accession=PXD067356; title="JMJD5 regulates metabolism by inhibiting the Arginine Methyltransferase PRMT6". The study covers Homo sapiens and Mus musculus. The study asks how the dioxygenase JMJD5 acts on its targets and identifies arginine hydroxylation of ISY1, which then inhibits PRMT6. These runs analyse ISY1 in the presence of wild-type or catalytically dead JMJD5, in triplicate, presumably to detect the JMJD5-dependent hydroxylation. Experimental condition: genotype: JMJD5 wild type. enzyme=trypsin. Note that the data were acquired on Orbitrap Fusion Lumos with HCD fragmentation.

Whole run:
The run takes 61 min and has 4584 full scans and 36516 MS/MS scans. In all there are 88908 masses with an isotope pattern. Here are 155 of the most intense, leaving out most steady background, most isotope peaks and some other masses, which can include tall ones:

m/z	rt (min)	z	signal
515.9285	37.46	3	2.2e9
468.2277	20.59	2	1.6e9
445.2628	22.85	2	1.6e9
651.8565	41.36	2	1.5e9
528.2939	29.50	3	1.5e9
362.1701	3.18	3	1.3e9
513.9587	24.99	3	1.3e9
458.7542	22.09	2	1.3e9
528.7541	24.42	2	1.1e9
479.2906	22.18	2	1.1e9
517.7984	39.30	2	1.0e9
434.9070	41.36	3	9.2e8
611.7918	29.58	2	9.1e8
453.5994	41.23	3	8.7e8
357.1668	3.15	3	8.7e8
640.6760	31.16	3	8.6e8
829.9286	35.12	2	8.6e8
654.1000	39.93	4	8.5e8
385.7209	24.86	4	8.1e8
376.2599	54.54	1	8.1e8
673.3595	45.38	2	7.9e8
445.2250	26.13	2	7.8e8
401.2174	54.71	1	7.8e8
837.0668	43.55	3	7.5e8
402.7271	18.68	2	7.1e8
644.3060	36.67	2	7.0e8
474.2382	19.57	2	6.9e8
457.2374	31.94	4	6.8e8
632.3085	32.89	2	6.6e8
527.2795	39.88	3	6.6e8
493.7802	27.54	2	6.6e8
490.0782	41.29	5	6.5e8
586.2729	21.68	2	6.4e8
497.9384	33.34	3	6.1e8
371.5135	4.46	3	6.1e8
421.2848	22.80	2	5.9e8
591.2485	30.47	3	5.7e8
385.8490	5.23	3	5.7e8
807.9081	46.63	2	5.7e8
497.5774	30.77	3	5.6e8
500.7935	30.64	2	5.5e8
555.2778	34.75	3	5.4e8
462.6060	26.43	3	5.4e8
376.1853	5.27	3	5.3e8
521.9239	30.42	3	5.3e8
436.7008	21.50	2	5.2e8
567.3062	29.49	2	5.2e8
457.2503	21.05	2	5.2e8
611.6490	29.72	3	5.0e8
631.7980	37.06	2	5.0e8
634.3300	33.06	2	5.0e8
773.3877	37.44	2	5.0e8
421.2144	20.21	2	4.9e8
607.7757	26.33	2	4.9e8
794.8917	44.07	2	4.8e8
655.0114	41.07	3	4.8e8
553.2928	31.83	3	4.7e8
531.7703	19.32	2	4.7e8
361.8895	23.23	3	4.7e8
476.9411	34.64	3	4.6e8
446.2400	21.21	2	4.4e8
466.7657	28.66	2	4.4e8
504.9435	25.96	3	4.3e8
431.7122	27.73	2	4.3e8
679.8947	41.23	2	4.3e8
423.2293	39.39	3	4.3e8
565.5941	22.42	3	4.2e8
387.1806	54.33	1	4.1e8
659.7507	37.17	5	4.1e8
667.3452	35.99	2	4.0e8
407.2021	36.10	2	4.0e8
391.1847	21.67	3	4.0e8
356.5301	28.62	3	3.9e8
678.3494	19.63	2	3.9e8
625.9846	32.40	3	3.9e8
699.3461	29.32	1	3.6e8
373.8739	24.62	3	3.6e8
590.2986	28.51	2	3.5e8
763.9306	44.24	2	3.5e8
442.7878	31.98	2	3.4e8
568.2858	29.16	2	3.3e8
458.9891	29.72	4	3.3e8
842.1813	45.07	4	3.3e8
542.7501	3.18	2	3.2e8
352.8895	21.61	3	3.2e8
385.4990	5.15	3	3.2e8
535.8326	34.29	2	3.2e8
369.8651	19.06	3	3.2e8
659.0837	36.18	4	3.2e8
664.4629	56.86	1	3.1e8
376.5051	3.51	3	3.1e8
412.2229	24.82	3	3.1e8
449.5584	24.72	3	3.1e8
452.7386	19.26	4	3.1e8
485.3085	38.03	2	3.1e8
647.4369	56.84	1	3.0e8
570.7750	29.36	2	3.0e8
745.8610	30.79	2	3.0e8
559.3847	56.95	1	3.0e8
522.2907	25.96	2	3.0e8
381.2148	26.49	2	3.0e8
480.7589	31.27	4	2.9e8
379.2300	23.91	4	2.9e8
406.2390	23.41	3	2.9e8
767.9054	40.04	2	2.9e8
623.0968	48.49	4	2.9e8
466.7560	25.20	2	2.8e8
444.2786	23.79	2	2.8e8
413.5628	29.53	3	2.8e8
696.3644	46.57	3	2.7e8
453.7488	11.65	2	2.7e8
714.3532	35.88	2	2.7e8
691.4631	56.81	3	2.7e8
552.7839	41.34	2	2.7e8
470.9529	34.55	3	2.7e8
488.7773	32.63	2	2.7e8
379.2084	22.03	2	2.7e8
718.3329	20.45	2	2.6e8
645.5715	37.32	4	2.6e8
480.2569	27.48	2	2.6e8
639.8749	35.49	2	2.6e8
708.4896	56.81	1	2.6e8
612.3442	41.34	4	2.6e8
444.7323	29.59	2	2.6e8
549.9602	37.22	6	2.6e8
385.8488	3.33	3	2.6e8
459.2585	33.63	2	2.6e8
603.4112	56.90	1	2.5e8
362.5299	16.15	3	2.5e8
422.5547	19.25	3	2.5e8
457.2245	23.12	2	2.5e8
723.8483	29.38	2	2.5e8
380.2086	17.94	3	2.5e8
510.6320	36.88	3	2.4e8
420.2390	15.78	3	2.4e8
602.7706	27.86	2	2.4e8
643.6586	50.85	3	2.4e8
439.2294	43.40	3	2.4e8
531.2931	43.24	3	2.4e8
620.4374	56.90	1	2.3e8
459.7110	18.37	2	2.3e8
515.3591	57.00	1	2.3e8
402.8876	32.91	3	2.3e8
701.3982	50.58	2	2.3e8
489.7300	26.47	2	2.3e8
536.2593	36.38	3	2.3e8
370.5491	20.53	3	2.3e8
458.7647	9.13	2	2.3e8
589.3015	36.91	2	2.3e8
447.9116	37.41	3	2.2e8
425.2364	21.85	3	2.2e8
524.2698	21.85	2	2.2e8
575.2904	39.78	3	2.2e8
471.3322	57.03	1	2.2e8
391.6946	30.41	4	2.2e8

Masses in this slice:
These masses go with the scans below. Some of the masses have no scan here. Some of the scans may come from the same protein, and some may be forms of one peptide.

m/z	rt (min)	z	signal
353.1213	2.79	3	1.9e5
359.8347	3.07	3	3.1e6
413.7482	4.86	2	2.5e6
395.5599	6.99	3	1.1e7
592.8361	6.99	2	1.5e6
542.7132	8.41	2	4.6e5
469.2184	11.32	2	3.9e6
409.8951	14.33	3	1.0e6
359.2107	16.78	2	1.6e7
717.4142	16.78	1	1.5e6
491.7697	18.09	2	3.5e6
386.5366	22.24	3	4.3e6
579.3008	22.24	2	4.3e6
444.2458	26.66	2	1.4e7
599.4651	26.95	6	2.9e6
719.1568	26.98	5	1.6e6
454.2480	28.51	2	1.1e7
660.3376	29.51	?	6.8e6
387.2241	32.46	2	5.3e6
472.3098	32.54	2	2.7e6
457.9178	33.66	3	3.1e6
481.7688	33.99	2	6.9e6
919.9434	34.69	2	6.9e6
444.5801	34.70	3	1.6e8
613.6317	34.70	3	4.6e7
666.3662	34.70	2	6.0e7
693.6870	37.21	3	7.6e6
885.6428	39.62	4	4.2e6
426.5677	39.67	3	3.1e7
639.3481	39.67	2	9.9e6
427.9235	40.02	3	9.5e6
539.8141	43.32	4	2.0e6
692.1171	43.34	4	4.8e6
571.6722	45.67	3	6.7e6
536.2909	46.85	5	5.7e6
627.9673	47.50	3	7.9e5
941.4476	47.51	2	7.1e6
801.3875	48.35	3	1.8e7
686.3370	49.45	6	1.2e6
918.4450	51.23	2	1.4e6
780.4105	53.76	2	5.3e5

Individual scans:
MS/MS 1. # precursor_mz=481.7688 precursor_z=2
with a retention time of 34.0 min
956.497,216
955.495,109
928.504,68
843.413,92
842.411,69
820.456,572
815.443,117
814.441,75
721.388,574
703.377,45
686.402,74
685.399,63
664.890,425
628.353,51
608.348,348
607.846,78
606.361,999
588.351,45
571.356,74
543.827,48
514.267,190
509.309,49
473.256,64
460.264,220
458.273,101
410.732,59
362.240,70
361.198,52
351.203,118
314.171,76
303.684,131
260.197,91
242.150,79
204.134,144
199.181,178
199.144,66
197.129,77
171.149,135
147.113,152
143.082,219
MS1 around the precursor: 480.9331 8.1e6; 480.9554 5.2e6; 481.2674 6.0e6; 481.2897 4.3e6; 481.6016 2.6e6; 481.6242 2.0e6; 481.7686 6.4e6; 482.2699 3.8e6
ID: (+43.01)-VVDPFSKK, fairly confident, 85%
From: Small ribosomal subunit protein eS1 (RPS3A, P61247)
Ions assigned:
y1: 147.113
y3: 362.240
y4: 509.309
y5: 606.361
y5²⁺: 303.684
y6: 721.388
y6²⁺: 361.198
y7: 820.456
y7²⁺: 410.732
b1: 143.082
b2: 242.150
y5-H2O: 588.351
y6-H2O: 703.377
precursor-NH3²⁺: 473.256

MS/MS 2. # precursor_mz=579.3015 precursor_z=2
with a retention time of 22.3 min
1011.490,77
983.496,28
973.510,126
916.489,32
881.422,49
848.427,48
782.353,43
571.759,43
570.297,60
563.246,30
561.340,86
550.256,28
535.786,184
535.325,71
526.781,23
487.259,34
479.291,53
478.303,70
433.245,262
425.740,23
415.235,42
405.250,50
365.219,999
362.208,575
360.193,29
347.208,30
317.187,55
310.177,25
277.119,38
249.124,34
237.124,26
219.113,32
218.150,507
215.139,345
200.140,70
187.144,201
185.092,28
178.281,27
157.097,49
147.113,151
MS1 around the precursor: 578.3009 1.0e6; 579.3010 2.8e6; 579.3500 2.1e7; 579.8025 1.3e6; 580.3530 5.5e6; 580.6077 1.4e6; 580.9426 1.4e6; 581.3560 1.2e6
ID: SPGSLRYSYK, confident, 99%
From: Transcription factor 20 (TCF20, Q9UGU0)
Ions assigned:
y1: 147.113
y2: 310.177
y6²⁺: 415.235
y7: 916.489
y8: 973.510
y8²⁺: 487.259
y9²⁺: 535.786
b2: 185.092
b8: 848.427
b9: 1011.490
y9-H2O²⁺: 526.781
a2: 157.097
a9: 983.496
precursor-H2O²⁺: 570.297

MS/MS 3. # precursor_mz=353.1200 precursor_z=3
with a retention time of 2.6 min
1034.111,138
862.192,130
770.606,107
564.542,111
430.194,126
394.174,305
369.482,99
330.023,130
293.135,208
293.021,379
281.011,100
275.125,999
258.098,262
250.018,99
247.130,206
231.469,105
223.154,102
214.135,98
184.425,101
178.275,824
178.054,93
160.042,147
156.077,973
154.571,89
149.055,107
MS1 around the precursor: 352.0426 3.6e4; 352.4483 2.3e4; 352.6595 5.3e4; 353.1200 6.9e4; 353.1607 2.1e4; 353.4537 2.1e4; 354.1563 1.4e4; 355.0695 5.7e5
ID: unassigned

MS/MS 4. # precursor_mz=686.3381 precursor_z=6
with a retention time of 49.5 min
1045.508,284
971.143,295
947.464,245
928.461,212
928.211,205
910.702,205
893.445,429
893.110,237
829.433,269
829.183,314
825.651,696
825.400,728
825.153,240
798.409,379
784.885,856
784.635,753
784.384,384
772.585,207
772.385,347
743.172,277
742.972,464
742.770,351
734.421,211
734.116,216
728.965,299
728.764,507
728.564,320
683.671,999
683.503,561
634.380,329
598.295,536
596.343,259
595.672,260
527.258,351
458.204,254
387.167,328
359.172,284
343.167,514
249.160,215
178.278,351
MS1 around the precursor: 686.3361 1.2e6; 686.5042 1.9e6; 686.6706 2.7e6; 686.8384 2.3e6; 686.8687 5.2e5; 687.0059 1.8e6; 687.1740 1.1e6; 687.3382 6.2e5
ID: EGAFAYVHHLTLYDLEARGFVRPFC(+57.02)MAYISADQHK, tentative, 60%
From: Guanine nucleotide exchange protein SMCR8 (SMCR8, Q8TEV9), if the peptide is right
Ions assigned:
y4: 527.258
y5: 598.295
y6²⁺: 343.167
y7: 798.409
b4-H2O: 387.167
b5-H2O: 458.204
precursor-NH3⁶⁺: 683.503
precursor-NH3⁶⁺ M+1: 683.671

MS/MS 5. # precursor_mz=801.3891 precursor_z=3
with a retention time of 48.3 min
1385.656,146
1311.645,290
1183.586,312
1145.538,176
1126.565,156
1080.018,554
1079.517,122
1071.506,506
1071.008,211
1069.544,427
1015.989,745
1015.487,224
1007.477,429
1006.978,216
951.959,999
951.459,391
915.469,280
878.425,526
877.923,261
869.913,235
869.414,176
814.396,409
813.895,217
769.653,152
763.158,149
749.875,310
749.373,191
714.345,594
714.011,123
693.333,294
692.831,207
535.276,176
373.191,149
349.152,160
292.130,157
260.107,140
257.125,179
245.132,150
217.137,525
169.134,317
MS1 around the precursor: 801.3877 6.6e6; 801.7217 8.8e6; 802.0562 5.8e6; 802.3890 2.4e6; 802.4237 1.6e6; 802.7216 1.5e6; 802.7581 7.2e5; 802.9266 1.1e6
ID: IMQQFQELSAEFSRASEC(+57.02)LK, fairly confident, 90%
From: Guanine nucleotide exchange protein SMCR8 (SMCR8, Q8TEV9)
Ions assigned:
y12²⁺: 692.831
y13²⁺: 749.373
y14²⁺: 813.895
y15²⁺: 877.923
y16²⁺: 951.459
y17²⁺: 1015.487
y18²⁺: 1079.517
b2: 245.132
b3: 373.191
y15-NH3²⁺: 869.414
y17-NH3²⁺: 1006.978
y18-NH3²⁺: 1071.008
a2: 217.137
y12²⁺ M+1: 693.333
y13²⁺ M+1: 749.875
y14²⁺ M+1: 814.396
y15-NH3²⁺ M+1: 869.913
y15²⁺ M+1: 878.425
y17-NH3²⁺ M+1: 1007.477
y18-NH3²⁺ M+1: 1071.506

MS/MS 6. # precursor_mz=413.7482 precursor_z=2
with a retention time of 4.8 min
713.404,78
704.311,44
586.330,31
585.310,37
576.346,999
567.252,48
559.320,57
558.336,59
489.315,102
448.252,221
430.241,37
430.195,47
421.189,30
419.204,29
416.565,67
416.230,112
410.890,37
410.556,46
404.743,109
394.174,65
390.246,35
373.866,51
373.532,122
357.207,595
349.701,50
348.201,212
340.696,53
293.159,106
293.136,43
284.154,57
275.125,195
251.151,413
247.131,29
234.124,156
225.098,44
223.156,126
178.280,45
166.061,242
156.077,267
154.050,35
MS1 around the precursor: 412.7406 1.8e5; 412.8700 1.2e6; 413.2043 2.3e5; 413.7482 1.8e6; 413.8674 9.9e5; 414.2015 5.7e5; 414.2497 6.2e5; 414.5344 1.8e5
ID: IHSVSRK, fairly confident, 90%
From: Dual specificity protein phosphatase 14 (DUSP14, O95147)
Ions assigned:
y3: 390.246
y4: 489.315
y5: 576.346
y6: 713.404
y6²⁺: 357.207
b2: 251.151
b6²⁺: 340.696
y5-H2O: 558.336
y5-NH3: 559.320
y6-H2O²⁺: 348.201
a2: 223.156
precursor-H2O²⁺: 404.743
internal HS: 225.098
internal SVSR: 430.241

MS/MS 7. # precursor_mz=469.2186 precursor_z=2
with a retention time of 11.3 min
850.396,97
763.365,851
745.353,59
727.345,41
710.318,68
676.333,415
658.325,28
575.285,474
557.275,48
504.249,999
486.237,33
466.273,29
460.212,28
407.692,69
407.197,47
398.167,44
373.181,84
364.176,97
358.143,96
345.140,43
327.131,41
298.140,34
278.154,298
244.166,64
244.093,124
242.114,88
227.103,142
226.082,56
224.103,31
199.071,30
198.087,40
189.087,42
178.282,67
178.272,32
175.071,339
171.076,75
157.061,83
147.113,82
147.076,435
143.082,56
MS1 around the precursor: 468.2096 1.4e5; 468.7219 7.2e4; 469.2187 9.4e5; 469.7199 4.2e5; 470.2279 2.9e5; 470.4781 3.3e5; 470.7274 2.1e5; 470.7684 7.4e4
ID: SSSTAPEMK, confident, 99%
From: Transcription factor 20 (TCF20, Q9UGU0)
Ions assigned:
y1: 147.113
y2: 278.154
y3: 407.197
y4: 504.249
y5: 575.285
y6: 676.333
y7: 763.365
y8: 850.396
b2: 175.071
y4-H2O: 486.237
y5-H2O: 557.275
y6-H2O: 658.325
y7-H2O: 745.353
y7-H2O²⁺: 373.181
b2-H2O: 157.061
b3-H2O: 244.093
b4-H2O: 345.140
a2: 147.076
precursor-H2O²⁺: 460.212
internal ST-H2O: 171.076
internal ST: 189.087
internal PE: 227.103
internal APE: 298.140
internal PEM: 358.143

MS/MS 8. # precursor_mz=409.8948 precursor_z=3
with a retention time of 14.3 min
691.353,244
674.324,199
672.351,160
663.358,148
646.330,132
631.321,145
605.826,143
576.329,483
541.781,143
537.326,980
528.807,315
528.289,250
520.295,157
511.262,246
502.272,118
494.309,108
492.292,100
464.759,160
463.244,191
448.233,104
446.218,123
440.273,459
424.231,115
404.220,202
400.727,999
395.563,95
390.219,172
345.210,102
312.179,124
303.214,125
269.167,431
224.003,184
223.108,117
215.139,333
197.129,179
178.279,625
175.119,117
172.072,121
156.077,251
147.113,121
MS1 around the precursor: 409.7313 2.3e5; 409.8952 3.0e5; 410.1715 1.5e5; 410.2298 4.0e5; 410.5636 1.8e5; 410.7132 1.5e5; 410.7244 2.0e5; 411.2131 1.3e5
ID: (+43.01)-QIRSYPHRK, fairly confident, 90%
From: Guanine nucleotide exchange protein SMCR8 (SMCR8, Q8TEV9)
Ions assigned:
y1: 147.113
y2: 303.214
y3: 440.273
y4: 537.326
y4²⁺: 269.167
y8²⁺: 528.807
b1: 172.072
b4: 528.289
b5: 691.353
y4-NH3: 520.295
b3-NH3: 424.231
b4-NH3: 511.262
b5-NH3: 674.324
a5: 663.358
precursor-NH3³⁺: 404.220

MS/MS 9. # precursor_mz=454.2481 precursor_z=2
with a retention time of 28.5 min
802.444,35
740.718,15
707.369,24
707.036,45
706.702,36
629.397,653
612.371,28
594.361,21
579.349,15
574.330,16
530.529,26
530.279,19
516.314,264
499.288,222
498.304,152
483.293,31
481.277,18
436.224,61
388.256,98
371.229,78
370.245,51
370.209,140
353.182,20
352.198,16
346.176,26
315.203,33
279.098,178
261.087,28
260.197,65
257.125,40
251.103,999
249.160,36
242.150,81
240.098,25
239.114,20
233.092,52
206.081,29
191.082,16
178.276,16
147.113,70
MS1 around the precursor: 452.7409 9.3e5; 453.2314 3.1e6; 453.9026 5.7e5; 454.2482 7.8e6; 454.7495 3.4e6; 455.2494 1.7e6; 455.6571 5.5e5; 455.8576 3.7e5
ID: DYIQQLK, confident, 99%
From: Colorectal mutant cancer protein (MCC, P23508)
Ions assigned:
y1: 147.113
y2: 260.197
y3: 388.256
y4: 516.314
y5: 629.397
y5²⁺: 315.203
b2: 279.098
y3-H2O: 370.245
y3-NH3: 371.229
y4-H2O: 498.304
y4-NH3: 499.288
y5-NH3: 612.371
b2-H2O: 261.087
a2: 251.103
internal IQ: 242.150
internal QQ: 257.125
internal IQQ: 370.209
internal IQQL: 483.293

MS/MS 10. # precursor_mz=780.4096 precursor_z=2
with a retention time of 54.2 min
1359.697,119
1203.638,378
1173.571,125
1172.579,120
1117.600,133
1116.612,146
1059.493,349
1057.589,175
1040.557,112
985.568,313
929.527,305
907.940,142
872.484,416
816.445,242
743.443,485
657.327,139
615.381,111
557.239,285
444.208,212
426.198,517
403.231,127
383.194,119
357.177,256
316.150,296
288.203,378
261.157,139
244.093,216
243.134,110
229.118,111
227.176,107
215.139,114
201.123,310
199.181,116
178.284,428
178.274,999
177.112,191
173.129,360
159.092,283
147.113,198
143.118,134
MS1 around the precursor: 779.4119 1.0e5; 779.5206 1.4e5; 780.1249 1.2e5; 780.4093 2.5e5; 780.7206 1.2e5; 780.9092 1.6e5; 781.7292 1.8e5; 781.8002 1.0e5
ID: (+43.01)-AEISMLEGAVLDIR, fairly confident, 85%
From: Glutathione S-transferase class-mu 26 kDa isozyme (P08515, Schistosoma japonicum)
Ions assigned:
y2: 288.203
y3: 403.231
y5: 615.381
y7: 743.443
y8: 872.484
y9: 985.568
y10: 1116.612
y11: 1203.638
b2: 244.093
b3: 357.177
b4: 444.208
b4-H2O: 426.198
b5-H2O: 557.239

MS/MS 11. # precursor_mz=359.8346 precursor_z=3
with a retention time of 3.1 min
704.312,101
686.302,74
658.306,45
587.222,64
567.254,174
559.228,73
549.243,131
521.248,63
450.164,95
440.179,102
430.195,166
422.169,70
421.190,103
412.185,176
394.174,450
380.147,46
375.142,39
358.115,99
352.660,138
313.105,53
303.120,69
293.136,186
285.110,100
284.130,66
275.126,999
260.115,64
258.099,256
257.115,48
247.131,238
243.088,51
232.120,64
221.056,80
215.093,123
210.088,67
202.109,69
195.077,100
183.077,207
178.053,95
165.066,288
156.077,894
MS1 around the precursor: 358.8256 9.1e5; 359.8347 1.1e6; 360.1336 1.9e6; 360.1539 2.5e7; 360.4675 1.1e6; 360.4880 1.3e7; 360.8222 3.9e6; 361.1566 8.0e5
ID: unassigned

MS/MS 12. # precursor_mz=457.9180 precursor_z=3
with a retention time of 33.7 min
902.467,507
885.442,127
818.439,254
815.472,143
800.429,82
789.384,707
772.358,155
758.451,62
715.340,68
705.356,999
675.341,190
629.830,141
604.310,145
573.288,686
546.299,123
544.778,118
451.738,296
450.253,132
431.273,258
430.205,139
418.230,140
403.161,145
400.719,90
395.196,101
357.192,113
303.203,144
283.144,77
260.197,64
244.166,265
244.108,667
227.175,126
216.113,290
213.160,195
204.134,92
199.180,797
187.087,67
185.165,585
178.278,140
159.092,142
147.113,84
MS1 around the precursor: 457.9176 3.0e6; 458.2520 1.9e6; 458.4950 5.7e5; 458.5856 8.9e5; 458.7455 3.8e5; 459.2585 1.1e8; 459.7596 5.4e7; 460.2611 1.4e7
ID: LIGWLNEDQRK, confident, 99%
From: E3 ubiquitin-protein ligase listerin (LTN1, O94822)
Ions assigned:
y1: 147.113
y3: 431.273
y4: 546.299
y5: 675.341
y6: 789.384
y6²⁺: 395.196
y7: 902.467
y7²⁺: 451.738
y8²⁺: 544.778
y9²⁺: 573.288
y10²⁺: 629.830
b2: 227.175
y6-NH3: 772.358
y7-NH3: 885.442
b10-H2O²⁺: 604.310
a2: 199.180
internal GW-CO: 216.113
internal GW: 244.108
internal IGW: 357.192
immonium W: 159.092

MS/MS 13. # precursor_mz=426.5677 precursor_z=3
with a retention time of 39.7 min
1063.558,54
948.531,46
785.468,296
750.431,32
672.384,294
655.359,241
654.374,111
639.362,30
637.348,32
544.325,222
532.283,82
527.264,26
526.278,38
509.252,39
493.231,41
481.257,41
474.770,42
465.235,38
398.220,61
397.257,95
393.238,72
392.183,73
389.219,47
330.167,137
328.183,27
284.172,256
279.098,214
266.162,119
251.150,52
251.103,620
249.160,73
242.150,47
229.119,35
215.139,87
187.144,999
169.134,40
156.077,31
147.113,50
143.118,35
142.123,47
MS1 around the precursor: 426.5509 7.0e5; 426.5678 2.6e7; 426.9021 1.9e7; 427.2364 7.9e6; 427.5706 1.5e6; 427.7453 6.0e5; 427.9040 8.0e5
ID: TIDYIQFLHK, confident, 99%
From: Max-like protein X (MLX, Q9UH92)
Ions assigned:
y1: 147.113
y2: 284.172
y3: 397.257
y4: 544.325
y5: 672.384
y6: 785.468
y6²⁺: 393.238
y7: 948.531
y7²⁺: 474.770
y8: 1063.558
y8²⁺: 532.283
b2: 215.139
b3: 330.167
b4: 493.231
y2-H2O: 266.162
y5-NH3: 655.359
y5-NH3²⁺: 328.183
a2: 187.144
a4: 465.235
internal ID: 229.119
internal IQ: 242.150
internal DY-CO: 251.103
internal LH: 251.150
internal DY: 279.098
internal IQF: 389.219
internal IDY: 392.183
internal FLH: 398.220
internal QFLH: 526.278

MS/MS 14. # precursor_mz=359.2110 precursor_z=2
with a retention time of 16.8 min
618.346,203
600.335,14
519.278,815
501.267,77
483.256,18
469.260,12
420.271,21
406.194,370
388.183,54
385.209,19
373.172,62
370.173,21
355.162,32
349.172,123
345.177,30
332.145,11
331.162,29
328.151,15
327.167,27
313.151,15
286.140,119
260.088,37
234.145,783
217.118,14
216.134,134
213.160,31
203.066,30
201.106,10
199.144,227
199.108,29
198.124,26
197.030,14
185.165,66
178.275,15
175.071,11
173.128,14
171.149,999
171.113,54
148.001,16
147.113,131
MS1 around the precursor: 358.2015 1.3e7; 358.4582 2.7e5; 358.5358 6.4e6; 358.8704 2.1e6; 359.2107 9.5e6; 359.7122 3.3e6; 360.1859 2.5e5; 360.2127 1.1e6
ID: VVLGDSK, confident, 99%
From: Guanine nucleotide exchange protein SMCR8 (SMCR8, Q8TEV9)
Ions assigned:
y1: 147.113
y2: 234.145
y3: 349.172
y4: 406.194
y5: 519.278
y6: 618.346
b2: 199.144
y2-H2O: 216.134
y2-NH3: 217.118
y3-H2O: 331.162
y3-NH3: 332.145
y4-H2O: 388.183
y5-H2O: 501.267
y6-H2O: 600.335
a2: 171.149
internal LG: 171.113
internal DS-CO: 175.071
internal VL-CO: 185.165
internal DS: 203.066
internal VL: 213.160
internal GDS: 260.088
internal LGD: 286.140
internal LGDS: 373.172
internal VLGD: 385.209

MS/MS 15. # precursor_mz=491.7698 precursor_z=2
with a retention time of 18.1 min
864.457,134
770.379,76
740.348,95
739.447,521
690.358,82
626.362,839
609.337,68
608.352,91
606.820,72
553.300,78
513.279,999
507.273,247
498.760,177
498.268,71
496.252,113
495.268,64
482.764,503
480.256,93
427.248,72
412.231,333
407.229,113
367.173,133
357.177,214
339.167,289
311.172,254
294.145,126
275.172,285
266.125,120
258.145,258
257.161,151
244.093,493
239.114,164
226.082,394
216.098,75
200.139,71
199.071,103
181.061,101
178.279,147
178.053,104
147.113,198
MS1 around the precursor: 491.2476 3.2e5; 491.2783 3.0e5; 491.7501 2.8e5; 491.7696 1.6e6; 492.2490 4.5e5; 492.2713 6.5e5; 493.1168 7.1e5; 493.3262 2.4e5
ID: ENLLTHQK, leaning, 80%; or ENLITHQK, doubtful, 20%
Mass alone cannot separate the I and L versions.
From: Zinc finger protein OZF (ZNF146, Q15072) (or a close relative)
Ions assigned (best match):
y1: 147.113
y2: 275.172
y3: 412.231
y4: 513.279
y5: 626.362
y6: 739.447
y7²⁺: 427.248
b2: 244.093
b3: 357.177
y2-H2O: 257.161
y2-NH3: 258.145
y4-H2O: 495.268
y4-NH3: 496.252
y5-H2O: 608.352
y5-NH3: 609.337
b2-H2O: 226.082
b3-H2O: 339.167
b5-H2O: 553.300
b6-H2O: 690.358
a2: 216.098
precursor-H2O²⁺: 482.764
internal TH: 239.114
internal HQ: 266.125
internal THQ: 367.173
internal LTHQ: 480.256

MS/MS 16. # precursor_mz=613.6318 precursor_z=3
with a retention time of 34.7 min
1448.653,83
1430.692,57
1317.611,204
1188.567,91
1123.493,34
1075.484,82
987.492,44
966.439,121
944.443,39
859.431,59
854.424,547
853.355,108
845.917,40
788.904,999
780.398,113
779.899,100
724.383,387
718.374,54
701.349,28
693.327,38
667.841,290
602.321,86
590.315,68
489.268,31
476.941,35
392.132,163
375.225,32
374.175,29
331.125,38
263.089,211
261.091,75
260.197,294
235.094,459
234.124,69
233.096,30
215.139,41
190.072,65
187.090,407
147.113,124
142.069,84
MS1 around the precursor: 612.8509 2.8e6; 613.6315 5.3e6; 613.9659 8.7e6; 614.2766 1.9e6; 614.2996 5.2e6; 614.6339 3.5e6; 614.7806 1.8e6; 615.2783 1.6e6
ID: MMEIMTREVQTNDLK, confident, 99%
From: Small ribosomal subunit protein eS1 (RPS3A, P61247)
Ions assigned:
y1: 147.113
y2: 260.197
y3: 375.225
y4: 489.268
y5: 590.315
y6: 718.374
y10²⁺: 602.321
y11²⁺: 667.841
y12²⁺: 724.383
y13²⁺: 788.904
y14²⁺: 854.424
b2: 263.089
b3: 392.132
y6-NH3: 701.349
y13-H2O²⁺: 779.899
y13-NH3²⁺: 780.398
y14-NH3²⁺: 845.917
a2: 235.094
internal MT: 233.096
internal ME: 261.091
internal TND: 331.125
internal MEI: 374.175

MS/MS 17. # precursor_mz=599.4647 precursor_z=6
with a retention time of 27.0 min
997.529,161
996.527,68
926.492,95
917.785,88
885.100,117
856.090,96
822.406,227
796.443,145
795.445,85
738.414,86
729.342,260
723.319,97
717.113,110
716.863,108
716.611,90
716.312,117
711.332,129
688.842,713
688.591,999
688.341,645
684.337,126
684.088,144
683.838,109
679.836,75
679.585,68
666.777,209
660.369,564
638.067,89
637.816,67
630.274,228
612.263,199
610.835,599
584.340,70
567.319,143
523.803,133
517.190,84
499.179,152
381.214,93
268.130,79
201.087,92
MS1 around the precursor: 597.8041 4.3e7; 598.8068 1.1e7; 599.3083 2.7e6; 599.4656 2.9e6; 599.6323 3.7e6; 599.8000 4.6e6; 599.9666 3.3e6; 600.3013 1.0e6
ID: ESDGQLVLPSTPAHTHSDEDGVVSSPPQRHRQK, fairly confident, 90%
From: Guanine nucleotide exchange protein SMCR8 (SMCR8, Q8TEV9)
Ions assigned:
y8²⁺: 523.803
y9²⁺: 567.319
y10²⁺: 610.835
y11²⁺: 660.369
y13²⁺: 738.414
y22³⁺: 822.406
y23³⁺: 856.090
y24³⁺: 885.100
b5: 517.190
b6: 630.274
b7: 729.342
b14²⁺: 716.863
b5-H2O: 499.179
b6-H2O: 612.263
b7-H2O: 711.332

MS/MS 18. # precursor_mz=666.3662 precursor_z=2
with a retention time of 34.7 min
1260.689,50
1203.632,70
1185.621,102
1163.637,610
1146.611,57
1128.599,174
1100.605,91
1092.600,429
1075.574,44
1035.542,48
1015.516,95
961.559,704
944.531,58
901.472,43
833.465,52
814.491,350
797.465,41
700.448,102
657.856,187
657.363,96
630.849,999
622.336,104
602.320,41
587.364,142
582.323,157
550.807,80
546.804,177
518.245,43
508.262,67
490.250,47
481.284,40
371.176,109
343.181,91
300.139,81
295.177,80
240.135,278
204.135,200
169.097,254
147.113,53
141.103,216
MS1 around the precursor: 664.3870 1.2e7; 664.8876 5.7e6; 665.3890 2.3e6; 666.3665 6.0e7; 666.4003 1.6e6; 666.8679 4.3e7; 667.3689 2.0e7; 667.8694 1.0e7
ID: APAMFNIRNIGK, confident, 99%
From: Small ribosomal subunit protein eS1 (RPS3A, P61247)
Ions assigned:
y1: 147.113
y2: 204.135
y5: 587.364
y6: 700.448
y7: 814.491
y8: 961.559
y8²⁺: 481.284
y9: 1092.600
y9²⁺: 546.804
y10: 1163.637
y10²⁺: 582.323
y11: 1260.689
y11²⁺: 630.849
b2: 169.097
b3: 240.135
b4: 371.176
b5: 518.245
b8: 901.472
b9: 1015.516
b9²⁺: 508.262
b10: 1128.599
b11: 1185.621
y7-NH3: 797.465
y8-NH3: 944.531
y9-NH3: 1075.574
y10-NH3: 1146.611
y11-NH3²⁺: 622.336
a2: 141.103
a4: 343.181
a5: 490.250
a10: 1100.605
precursor-H2O²⁺: 657.363
precursor-NH3²⁺: 657.856
internal PAM: 300.139

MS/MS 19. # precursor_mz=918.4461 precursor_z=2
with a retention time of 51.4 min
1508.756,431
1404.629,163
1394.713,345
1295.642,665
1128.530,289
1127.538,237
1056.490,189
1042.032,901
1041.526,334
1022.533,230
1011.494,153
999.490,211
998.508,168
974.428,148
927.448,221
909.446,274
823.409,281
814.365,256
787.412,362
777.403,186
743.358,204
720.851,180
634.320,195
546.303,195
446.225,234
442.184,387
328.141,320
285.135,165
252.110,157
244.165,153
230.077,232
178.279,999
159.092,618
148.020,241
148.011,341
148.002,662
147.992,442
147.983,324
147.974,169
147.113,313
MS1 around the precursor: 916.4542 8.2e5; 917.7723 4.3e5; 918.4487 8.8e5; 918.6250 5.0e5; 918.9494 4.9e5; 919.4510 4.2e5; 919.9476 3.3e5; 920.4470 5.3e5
ID: (+43.01)-FHNVC(+57.02)LLEAYNWVK, leaning, 65%
From: Dual specificity protein phosphatase 14 (DUSP14, O95147), if the peptide is right
Ions assigned:
y1: 147.113
y4: 546.303
y7: 909.446
y8: 1022.533
y10: 1295.642
y11: 1394.713
y12: 1508.756
y13²⁺: 823.409
b2: 328.141
b3: 442.184
b6: 814.365
b7: 927.448
b8: 1056.490
b9: 1127.538
b11: 1404.629
y7-H2O²⁺: 446.225
internal HN: 252.110
immonium W: 159.092

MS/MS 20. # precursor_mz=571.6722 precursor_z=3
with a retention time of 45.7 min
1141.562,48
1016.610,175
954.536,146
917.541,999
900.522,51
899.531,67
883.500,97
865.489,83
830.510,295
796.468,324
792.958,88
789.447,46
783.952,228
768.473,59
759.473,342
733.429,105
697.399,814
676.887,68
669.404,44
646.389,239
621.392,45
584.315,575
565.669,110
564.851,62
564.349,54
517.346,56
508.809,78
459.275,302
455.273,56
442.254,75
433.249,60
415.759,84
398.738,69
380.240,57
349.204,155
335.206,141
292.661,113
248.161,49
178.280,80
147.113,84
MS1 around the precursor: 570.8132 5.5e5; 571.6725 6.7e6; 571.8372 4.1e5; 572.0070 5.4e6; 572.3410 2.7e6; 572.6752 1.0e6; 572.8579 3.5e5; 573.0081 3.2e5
ID: ARVQELVSALERLTK, confident, 99%
From: Colorectal mutant cancer protein (MCC, P23508)
Ions assigned:
y1: 147.113
y2: 248.161
y4: 517.346
y5: 646.389
y6: 759.473
y6²⁺: 380.240
y7: 830.510
y7²⁺: 415.759
y8: 917.541
y8²⁺: 459.275
y9: 1016.610
y9²⁺: 508.809
b4: 455.273
b5: 584.315
b5²⁺: 292.661
b6: 697.399
b6²⁺: 349.204
b7: 796.468
b7²⁺: 398.738
b8: 883.500
b8²⁺: 442.254
b9: 954.536
b12²⁺: 676.887
b13²⁺: 733.429
b14²⁺: 783.952
y8-H2O: 899.531
y8-NH3: 900.522
b8-H2O: 865.489
b8-H2O²⁺: 433.249
a6: 669.404
a7: 768.473
precursor-H2O³⁺: 565.669

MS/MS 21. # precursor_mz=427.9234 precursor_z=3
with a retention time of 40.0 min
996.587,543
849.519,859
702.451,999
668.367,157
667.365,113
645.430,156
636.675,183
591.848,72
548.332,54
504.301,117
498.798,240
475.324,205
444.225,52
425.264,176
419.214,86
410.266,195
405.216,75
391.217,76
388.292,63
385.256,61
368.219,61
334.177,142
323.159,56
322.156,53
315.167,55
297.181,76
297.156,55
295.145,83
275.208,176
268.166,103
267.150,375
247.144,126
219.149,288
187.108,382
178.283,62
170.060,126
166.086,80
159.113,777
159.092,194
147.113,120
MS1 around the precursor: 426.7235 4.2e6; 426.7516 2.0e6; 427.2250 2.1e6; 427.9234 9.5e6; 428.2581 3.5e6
ID: VSVFFGGLSIKK, confident, 99%
From: ATP-dependent RNA helicase DDX39A (DDX39A, O00148)
Ions assigned:
y1: 147.113
y2: 275.208
y3: 388.292
y4: 475.324
y6: 645.430
y7: 702.451
y8: 849.519
y8²⁺: 425.264
y9: 996.587
y9²⁺: 498.798
y10²⁺: 548.332
y11²⁺: 591.848
b2: 187.108
b3-H2O: 268.166
a2: 159.113
internal VF-CO: 219.149
internal VF: 247.144
internal FF-CO: 267.150
internal FF: 295.145
internal GGLS: 315.167
internal SVF: 334.177

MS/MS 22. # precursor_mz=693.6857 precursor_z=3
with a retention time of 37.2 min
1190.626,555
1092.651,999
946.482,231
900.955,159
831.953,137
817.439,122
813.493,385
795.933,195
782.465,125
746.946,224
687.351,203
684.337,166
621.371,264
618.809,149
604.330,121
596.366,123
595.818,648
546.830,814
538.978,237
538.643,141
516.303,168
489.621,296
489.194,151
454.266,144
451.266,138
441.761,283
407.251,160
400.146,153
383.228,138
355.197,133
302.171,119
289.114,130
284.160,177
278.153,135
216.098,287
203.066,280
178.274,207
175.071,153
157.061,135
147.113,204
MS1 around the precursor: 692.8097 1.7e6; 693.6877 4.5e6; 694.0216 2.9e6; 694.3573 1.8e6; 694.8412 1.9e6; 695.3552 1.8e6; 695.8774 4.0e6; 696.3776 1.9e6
ID: SDSQASLTVPLS(+79.97)PQVVRSK, fairly confident, 90%
From: Guanine nucleotide exchange protein SMCR8 (SMCR8, Q8TEV9)
Ions assigned:
y1: 147.113
y7: 813.493
y7²⁺: 407.251
y10: 1190.626
y10²⁺: 595.818
y14²⁺: 795.933
b2: 203.066
b5: 489.194
y8-H3PO4²⁺: 441.761
y10-H3PO4: 1092.651
y10-H3PO4²⁺: 546.830
y11-H3PO4²⁺: 596.366
y14-H3PO4²⁺: 746.946
y15-H3PO4²⁺: 782.465
b4-H2O: 400.146
a2: 175.071
internal SQ: 216.098
internal SLT-H2O: 284.160
internal SLT: 302.171

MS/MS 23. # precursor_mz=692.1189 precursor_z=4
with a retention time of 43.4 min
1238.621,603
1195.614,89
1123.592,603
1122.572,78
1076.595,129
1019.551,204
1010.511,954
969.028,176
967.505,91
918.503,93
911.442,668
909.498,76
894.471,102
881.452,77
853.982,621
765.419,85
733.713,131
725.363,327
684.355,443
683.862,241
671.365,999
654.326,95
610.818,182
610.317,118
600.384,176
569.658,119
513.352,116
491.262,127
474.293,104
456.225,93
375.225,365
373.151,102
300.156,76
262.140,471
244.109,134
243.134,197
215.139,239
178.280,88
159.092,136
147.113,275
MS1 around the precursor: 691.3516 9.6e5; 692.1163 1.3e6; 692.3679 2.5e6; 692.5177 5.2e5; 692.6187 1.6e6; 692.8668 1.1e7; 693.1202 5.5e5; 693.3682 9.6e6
ID: IEGWELTTEPSLTHNSSGLLSPLRK, fairly confident, 90%
From: E3 ubiquitin-protein ligase listerin (LTN1, O94822)
Ions assigned:
y1: 147.113
y4: 513.352
y5: 600.384
y16²⁺: 853.982
y16³⁺: 569.658
y17²⁺: 918.503
y18²⁺: 969.028
y19²⁺: 1019.551
b2: 243.134
b3: 300.156
y17-H2O²⁺: 909.498
a2: 215.139
internal EGW: 373.151
immonium W: 159.092

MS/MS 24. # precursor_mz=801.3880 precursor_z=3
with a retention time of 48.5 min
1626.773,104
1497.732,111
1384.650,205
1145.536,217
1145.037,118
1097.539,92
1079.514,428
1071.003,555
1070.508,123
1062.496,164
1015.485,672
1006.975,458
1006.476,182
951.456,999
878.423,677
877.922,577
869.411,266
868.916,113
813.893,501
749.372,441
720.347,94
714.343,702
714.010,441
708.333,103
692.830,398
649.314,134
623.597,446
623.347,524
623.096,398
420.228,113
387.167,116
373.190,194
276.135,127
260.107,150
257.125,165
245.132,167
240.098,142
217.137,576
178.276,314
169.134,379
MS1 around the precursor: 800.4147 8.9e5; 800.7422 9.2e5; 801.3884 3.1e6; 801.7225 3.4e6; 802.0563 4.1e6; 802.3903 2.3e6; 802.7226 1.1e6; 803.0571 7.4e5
Same precursor as scan 5 and at about the same time. Recurring here: that scan's b3, y12²⁺, y13²⁺, y14²⁺, y15²⁺, y16²⁺, y17²⁺ and y18²⁺.
ID: IMQQFQELSAEFSRASEC(+57.02)LK, confident, 99%
From: Guanine nucleotide exchange protein SMCR8 (SMCR8, Q8TEV9)
Ions assigned:
y3: 420.228
y9: 1097.539
y11²⁺: 649.314
y12: 1384.650
y12²⁺: 692.830
y13: 1497.732
y13²⁺: 749.372
y14: 1626.773
y14²⁺: 813.893
y15²⁺: 877.922
y16²⁺: 951.456
y17²⁺: 1015.485
y18²⁺: 1079.514
y19²⁺: 1145.037
b2: 245.132
b3: 373.190
y15-H2O²⁺: 868.916
y15-NH3²⁺: 869.411
y17-H2O²⁺: 1006.476
y17-NH3²⁺: 1006.975
y18-H2O²⁺: 1070.508
y18-NH3²⁺: 1071.003
a2: 217.137
internal QQ: 257.125
internal MQ: 260.107
internal QF: 276.135
y15²⁺ M+1: 878.423
y19²⁺ M+1: 1145.536

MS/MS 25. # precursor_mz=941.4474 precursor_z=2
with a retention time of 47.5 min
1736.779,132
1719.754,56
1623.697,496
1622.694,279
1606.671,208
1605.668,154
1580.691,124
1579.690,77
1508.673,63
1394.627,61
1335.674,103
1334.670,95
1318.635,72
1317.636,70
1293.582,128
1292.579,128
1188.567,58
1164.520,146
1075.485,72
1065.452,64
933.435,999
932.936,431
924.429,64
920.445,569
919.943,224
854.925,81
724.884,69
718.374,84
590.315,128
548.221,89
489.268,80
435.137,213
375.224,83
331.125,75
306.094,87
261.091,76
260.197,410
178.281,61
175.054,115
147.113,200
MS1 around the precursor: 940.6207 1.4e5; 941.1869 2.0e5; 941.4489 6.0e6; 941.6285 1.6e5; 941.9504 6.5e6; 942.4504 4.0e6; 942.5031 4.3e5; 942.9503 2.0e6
Relative to scan 16, this peptide measures about 43.01 Da heavier. Recurring here: scan 16's y1, y2, y3, y4, y5 and y6. Shifted by that mass: scan 16's b2 to 306.094, b3 to 435.137.
ID: (+43.01)-MMEIMTREVQTNDLK, fairly confident, 90%
From: Small ribosomal subunit protein eS1 (RPS3A, P61247)
Ions assigned:
y1: 147.113
y2: 260.197
y3: 375.224
y4: 489.268
y5: 590.315
y6: 718.374
y11: 1334.670
b1: 175.054
b2: 306.094
b3: 435.137
b4: 548.221
b8: 1065.452
b9: 1164.520
b10: 1292.579
b13: 1622.694
y11-NH3: 1317.636
b13-NH3: 1605.668
precursor-NH3²⁺: 932.936
internal ME: 261.091
internal TND: 331.125
b10 M+1: 1293.582
y11-NH3 M+1: 1318.635
y11 M+1: 1335.674
b13-NH3 M+1: 1606.671
b13 M+1: 1623.697

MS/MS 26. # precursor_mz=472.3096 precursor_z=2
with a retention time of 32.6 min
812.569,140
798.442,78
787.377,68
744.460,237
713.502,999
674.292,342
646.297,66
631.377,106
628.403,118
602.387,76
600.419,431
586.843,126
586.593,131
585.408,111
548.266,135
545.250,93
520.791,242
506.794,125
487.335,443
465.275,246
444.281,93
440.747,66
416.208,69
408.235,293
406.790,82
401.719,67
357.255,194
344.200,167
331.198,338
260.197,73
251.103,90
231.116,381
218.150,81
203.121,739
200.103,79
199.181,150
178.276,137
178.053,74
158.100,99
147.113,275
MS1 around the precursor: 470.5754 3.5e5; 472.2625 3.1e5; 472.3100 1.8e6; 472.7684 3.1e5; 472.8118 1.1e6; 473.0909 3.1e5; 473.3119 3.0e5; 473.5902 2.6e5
ID: MVLIALRK, confident, 99%
From: E3 ubiquitin-protein ligase listerin (LTN1, O94822)
Ions assigned:
y1: 147.113
y4: 487.335
y5: 600.419
y6: 713.502
y6²⁺: 357.255
y7: 812.569
y7²⁺: 406.790
b2: 231.116
b3: 344.200
a2: 203.121
Likely interfering peptide: RVC(+57.02)EEIAIIPSK (3+, m/z 472.26): y3 331.198, b3 416.208, y4 444.281, b4 545.250, y6 628.403, b5 674.292, b6 787.377

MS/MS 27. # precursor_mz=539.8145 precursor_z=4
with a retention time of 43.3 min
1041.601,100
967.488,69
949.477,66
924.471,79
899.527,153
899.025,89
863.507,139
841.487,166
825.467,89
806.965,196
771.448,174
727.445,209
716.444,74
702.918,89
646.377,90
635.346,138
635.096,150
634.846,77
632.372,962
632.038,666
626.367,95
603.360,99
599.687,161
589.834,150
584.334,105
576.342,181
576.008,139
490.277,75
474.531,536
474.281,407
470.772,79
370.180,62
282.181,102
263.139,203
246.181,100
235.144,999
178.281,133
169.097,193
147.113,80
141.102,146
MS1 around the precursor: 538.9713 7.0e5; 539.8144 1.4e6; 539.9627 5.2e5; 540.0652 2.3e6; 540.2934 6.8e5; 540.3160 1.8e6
ID: YVPAIAHLIHSLNPVREVK, confident, 99%
From: Probable serine carboxypeptidase CPVL (CPVL, Q9H3G5)
Ions assigned:
y1: 147.113
y2: 246.181
y6: 727.445
y7: 841.487
y9: 1041.601
y10²⁺: 589.834
y11²⁺: 646.377
y12²⁺: 702.918
y13²⁺: 771.448
y14²⁺: 806.965
y15²⁺: 863.507
y15³⁺: 576.008
y16²⁺: 899.025
y16³⁺: 599.687
y17³⁺: 632.038
y17⁴⁺: 474.281
b2: 263.139
a2: 235.144
internal PA-CO: 141.102
internal PA: 169.097
internal PAI: 282.181
internal PAIAH: 490.277
internal PAIAHL: 603.360
y17⁴⁺ M+1: 474.531
y15³⁺ M+1: 576.342
y17³⁺ M+1: 632.372
y16²⁺ M+1: 899.527

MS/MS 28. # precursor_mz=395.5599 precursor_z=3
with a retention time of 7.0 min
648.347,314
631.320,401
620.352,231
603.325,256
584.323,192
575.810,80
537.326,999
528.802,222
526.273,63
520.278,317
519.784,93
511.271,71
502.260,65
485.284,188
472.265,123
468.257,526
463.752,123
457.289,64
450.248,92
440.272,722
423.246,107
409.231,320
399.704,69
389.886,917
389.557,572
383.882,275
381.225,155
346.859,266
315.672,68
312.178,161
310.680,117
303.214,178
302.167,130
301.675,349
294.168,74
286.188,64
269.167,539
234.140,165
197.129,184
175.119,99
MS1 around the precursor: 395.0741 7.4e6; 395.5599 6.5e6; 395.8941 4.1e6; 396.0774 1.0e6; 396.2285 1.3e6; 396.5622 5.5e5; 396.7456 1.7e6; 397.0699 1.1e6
Relative to scan 8, this peptide measures about 43.00 Da lighter. The peaks in common include that scan's y2, y3, y4, y4²⁺ and y8²⁺. Moved by the same mass: that scan's b4 to 485.284, b5 to 648.347.
ID: QIRSYPHRK, confident, 99%
From: Guanine nucleotide exchange protein SMCR8 (SMCR8, Q8TEV9)
Ions assigned:
y2: 303.214
y3: 440.272
y4: 537.326
y4²⁺: 269.167
y7²⁺: 472.265
y8²⁺: 528.802
b4: 485.284
b5: 648.347
b8²⁺: 519.784
y2-NH3: 286.188
y3-NH3: 423.246
y7-NH3²⁺: 463.752
b3-NH3: 381.225
b4-NH3: 468.257
b4-H2O²⁺: 234.140
b5-NH3: 631.320
b5-H2O²⁺: 315.672
b8-NH3²⁺: 511.271
a4: 457.289
a5: 620.352
precursor-H2O³⁺: 389.557
precursor-NH3³⁺: 389.886
internal HR: 294.168

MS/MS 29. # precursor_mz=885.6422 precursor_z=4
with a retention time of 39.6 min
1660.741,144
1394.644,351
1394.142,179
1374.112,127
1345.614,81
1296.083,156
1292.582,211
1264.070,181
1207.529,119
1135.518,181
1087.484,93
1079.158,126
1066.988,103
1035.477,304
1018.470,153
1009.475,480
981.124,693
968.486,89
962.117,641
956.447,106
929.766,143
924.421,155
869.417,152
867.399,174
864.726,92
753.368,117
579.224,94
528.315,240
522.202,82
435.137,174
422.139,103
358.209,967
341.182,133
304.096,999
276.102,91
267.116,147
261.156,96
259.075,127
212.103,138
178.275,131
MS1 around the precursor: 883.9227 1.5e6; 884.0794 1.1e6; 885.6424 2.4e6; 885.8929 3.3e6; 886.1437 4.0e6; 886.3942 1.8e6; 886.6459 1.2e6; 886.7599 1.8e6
ID: DGMMYGPPVGTYHDPSAQEAGRC(+57.02)LMSSDGLPNK as its M+1 isotope, fairly confident, 90%
From: Transcription factor 20 (TCF20, Q9UGU0)
Ions assigned:
y2: 261.156
y3: 358.209
y5: 528.315
y14²⁺: 753.368
y19²⁺: 1009.475
y20²⁺: 1066.988
y21²⁺: 1135.518
y25²⁺: 1345.614
y26²⁺: 1394.142
y26³⁺: 929.766
y27³⁺: 962.117
y28³⁺: 981.124
y29³⁺: 1035.477
y30³⁺: 1079.158
b3: 304.096
b4: 435.137
y3-NH3: 341.182
a3: 276.102
internal PN: 212.103
y26²⁺ M+1: 1394.644

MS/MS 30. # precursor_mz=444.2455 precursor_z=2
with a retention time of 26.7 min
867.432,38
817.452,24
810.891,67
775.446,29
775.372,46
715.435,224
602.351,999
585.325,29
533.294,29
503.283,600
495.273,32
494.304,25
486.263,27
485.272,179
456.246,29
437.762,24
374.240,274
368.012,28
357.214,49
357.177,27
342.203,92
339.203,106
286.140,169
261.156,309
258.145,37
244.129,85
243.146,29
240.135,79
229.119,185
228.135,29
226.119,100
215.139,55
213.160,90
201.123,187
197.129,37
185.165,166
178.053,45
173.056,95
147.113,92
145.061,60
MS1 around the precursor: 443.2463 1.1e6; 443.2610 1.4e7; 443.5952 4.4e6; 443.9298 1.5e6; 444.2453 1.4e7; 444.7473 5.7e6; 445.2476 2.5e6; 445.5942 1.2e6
ID: GDIVELNK, confident, 99%
From: Colorectal mutant cancer protein (MCC, P23508)
Ions assigned:
y1: 147.113
y2: 261.156
y3: 374.240
y4: 503.283
y5: 602.351
y6: 715.435
b2: 173.056
b3: 286.140
y2-H2O: 243.146
y2-NH3: 244.129
y3-NH3: 357.214
y4-H2O: 485.272
y5-NH3: 585.325
a2: 145.061
a3: 258.145
internal IV-CO: 185.165
internal DI-CO: 201.123
internal IV: 213.160
internal LN: 228.135
internal DI: 229.119
internal IVE: 342.203
internal ELN: 357.177
internal VELN: 456.246

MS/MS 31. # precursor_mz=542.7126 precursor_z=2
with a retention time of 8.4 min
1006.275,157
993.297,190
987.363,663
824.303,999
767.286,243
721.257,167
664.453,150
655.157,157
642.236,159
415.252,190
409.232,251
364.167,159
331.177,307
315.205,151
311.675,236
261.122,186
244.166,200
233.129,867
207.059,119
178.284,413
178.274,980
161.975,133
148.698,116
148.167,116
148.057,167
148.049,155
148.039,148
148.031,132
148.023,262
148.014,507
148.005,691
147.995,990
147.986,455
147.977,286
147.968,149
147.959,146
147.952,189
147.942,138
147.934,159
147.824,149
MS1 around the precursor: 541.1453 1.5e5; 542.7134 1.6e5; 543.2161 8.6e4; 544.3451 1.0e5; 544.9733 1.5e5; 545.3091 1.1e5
ID: PYGC(+57.02)NEC(+57.02)GK, leaning, 70%; or PYDC(+57.02)GQC(+57.02)GK, doubtful, 25%
Different peptides fit this precursor.
From: Zinc finger protein OZF (ZNF146, Q15072) (or a close relative), if the peptide is right
Ions assigned (best match):
y3: 364.167
y6: 767.286
y7: 824.303
y8: 987.363
b2: 261.122
b6: 721.257
a2: 233.129

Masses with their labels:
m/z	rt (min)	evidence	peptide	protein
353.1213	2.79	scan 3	unknown	-
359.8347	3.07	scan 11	unknown	-
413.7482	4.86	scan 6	IHSVSRK	DUSP14
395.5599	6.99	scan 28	QIRSYPHRK	SMCR8
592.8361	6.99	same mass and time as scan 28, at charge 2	QIRSYPHRK	SMCR8
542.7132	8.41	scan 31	PYGC(+57.02)NEC(+57.02)GK (uncertain)	ZNF146 (or a close relative), if the peptide is right
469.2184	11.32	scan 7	SSSTAPEMK	TCF20
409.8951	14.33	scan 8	(+43.01)-QIRSYPHRK	SMCR8
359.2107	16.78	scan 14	VVLGDSK	SMCR8
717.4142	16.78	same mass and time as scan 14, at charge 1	VVLGDSK	SMCR8
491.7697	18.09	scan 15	ENLLTHQK (I or L uncertain)	ZNF146 (or a close relative)
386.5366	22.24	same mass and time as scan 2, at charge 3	SPGSLRYSYK	TCF20
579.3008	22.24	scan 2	SPGSLRYSYK	TCF20
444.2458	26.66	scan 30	GDIVELNK	MCC
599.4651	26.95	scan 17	ESDGQLVLPSTPAHTHSDEDGVVSSPPQRHRQK	SMCR8
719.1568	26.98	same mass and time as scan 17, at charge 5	ESDGQLVLPSTPAHTHSDEDGVVSSPPQRHRQK	SMCR8
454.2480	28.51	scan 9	DYIQQLK	MCC
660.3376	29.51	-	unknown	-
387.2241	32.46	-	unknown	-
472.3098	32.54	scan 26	MVLIALRK	LTN1
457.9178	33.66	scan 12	LIGWLNEDQRK	LTN1
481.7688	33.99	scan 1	(+43.01)-VVDPFSKK	RPS3A
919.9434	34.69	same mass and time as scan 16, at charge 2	MMEIMTREVQTNDLK	RPS3A
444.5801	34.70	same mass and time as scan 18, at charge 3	APAMFNIRNIGK	RPS3A
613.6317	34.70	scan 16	MMEIMTREVQTNDLK	RPS3A
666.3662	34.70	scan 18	APAMFNIRNIGK	RPS3A
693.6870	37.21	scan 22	SDSQASLTVPLS(+79.97)PQVVRSK	SMCR8
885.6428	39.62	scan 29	DGMMYGPPVGTYHDPSAQEAGRC(+57.02)LMSSDGLPNK as its M+1 isotope	TCF20
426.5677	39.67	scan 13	TIDYIQFLHK	MLX
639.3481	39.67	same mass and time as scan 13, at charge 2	TIDYIQFLHK	MLX
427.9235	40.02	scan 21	VSVFFGGLSIKK	DDX39A
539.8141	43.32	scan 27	YVPAIAHLIHSLNPVREVK	CPVL
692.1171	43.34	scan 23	IEGWELTTEPSLTHNSSGLLSPLRK	LTN1
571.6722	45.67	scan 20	ARVQELVSALERLTK	MCC
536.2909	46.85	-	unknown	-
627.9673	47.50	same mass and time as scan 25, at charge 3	(+43.01)-MMEIMTREVQTNDLK	RPS3A
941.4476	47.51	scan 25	(+43.01)-MMEIMTREVQTNDLK	RPS3A
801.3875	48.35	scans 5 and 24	IMQQFQELSAEFSRASEC(+57.02)LK	SMCR8
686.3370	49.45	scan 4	EGAFAYVHHLTLYDLEARGFVRPFC(+57.02)MAYISADQHK (uncertain)	SMCR8, if the peptide is right
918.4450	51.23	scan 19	(+43.01)-FHNVC(+57.02)LLEAYNWVK (uncertain)	DUSP14, if the peptide is right
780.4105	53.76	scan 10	(+43.01)-AEISMLEGAVLDIR	Glutathione S-transferase class-mu 26 kDa isozyme (P08515)

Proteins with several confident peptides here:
- Scans 1, 16, 18 and 25: 3 peptides of Small ribosomal subunit protein eS1 (RPS3A, P61247). These scans cover residues 21-28, 35-46 and 168-182 of its 264 residues.
- Scans 2, 7 and 29: 3 peptides of Transcription factor 20 (TCF20, Q9UGU0). These scans cover residues 701-710, 824-832 and 1141-1173 of its 1960 residues.
- Scans 5, 8, 14, 17, 22, 24 and 28: 5 peptides of Guanine nucleotide exchange protein SMCR8 (SMCR8, Q8TEV9). These scans cover residues 123-129, 165-184, 252-260, 487-505 and 590-622 of its 937 residues. Scan 4 may belong here too.
- Scans 9, 20 and 30: 3 peptides of Colorectal mutant cancer protein (MCC, P23508). These scans cover residues 30-37, 571-577 and 735-749 of its 829 residues.
- Scans 12, 23 and 26: 3 peptides of E3 ubiquitin-protein ligase listerin (LTN1, O94822). These scans cover residues 563-587, 666-676 and 1007-1014 of its 1766 residues.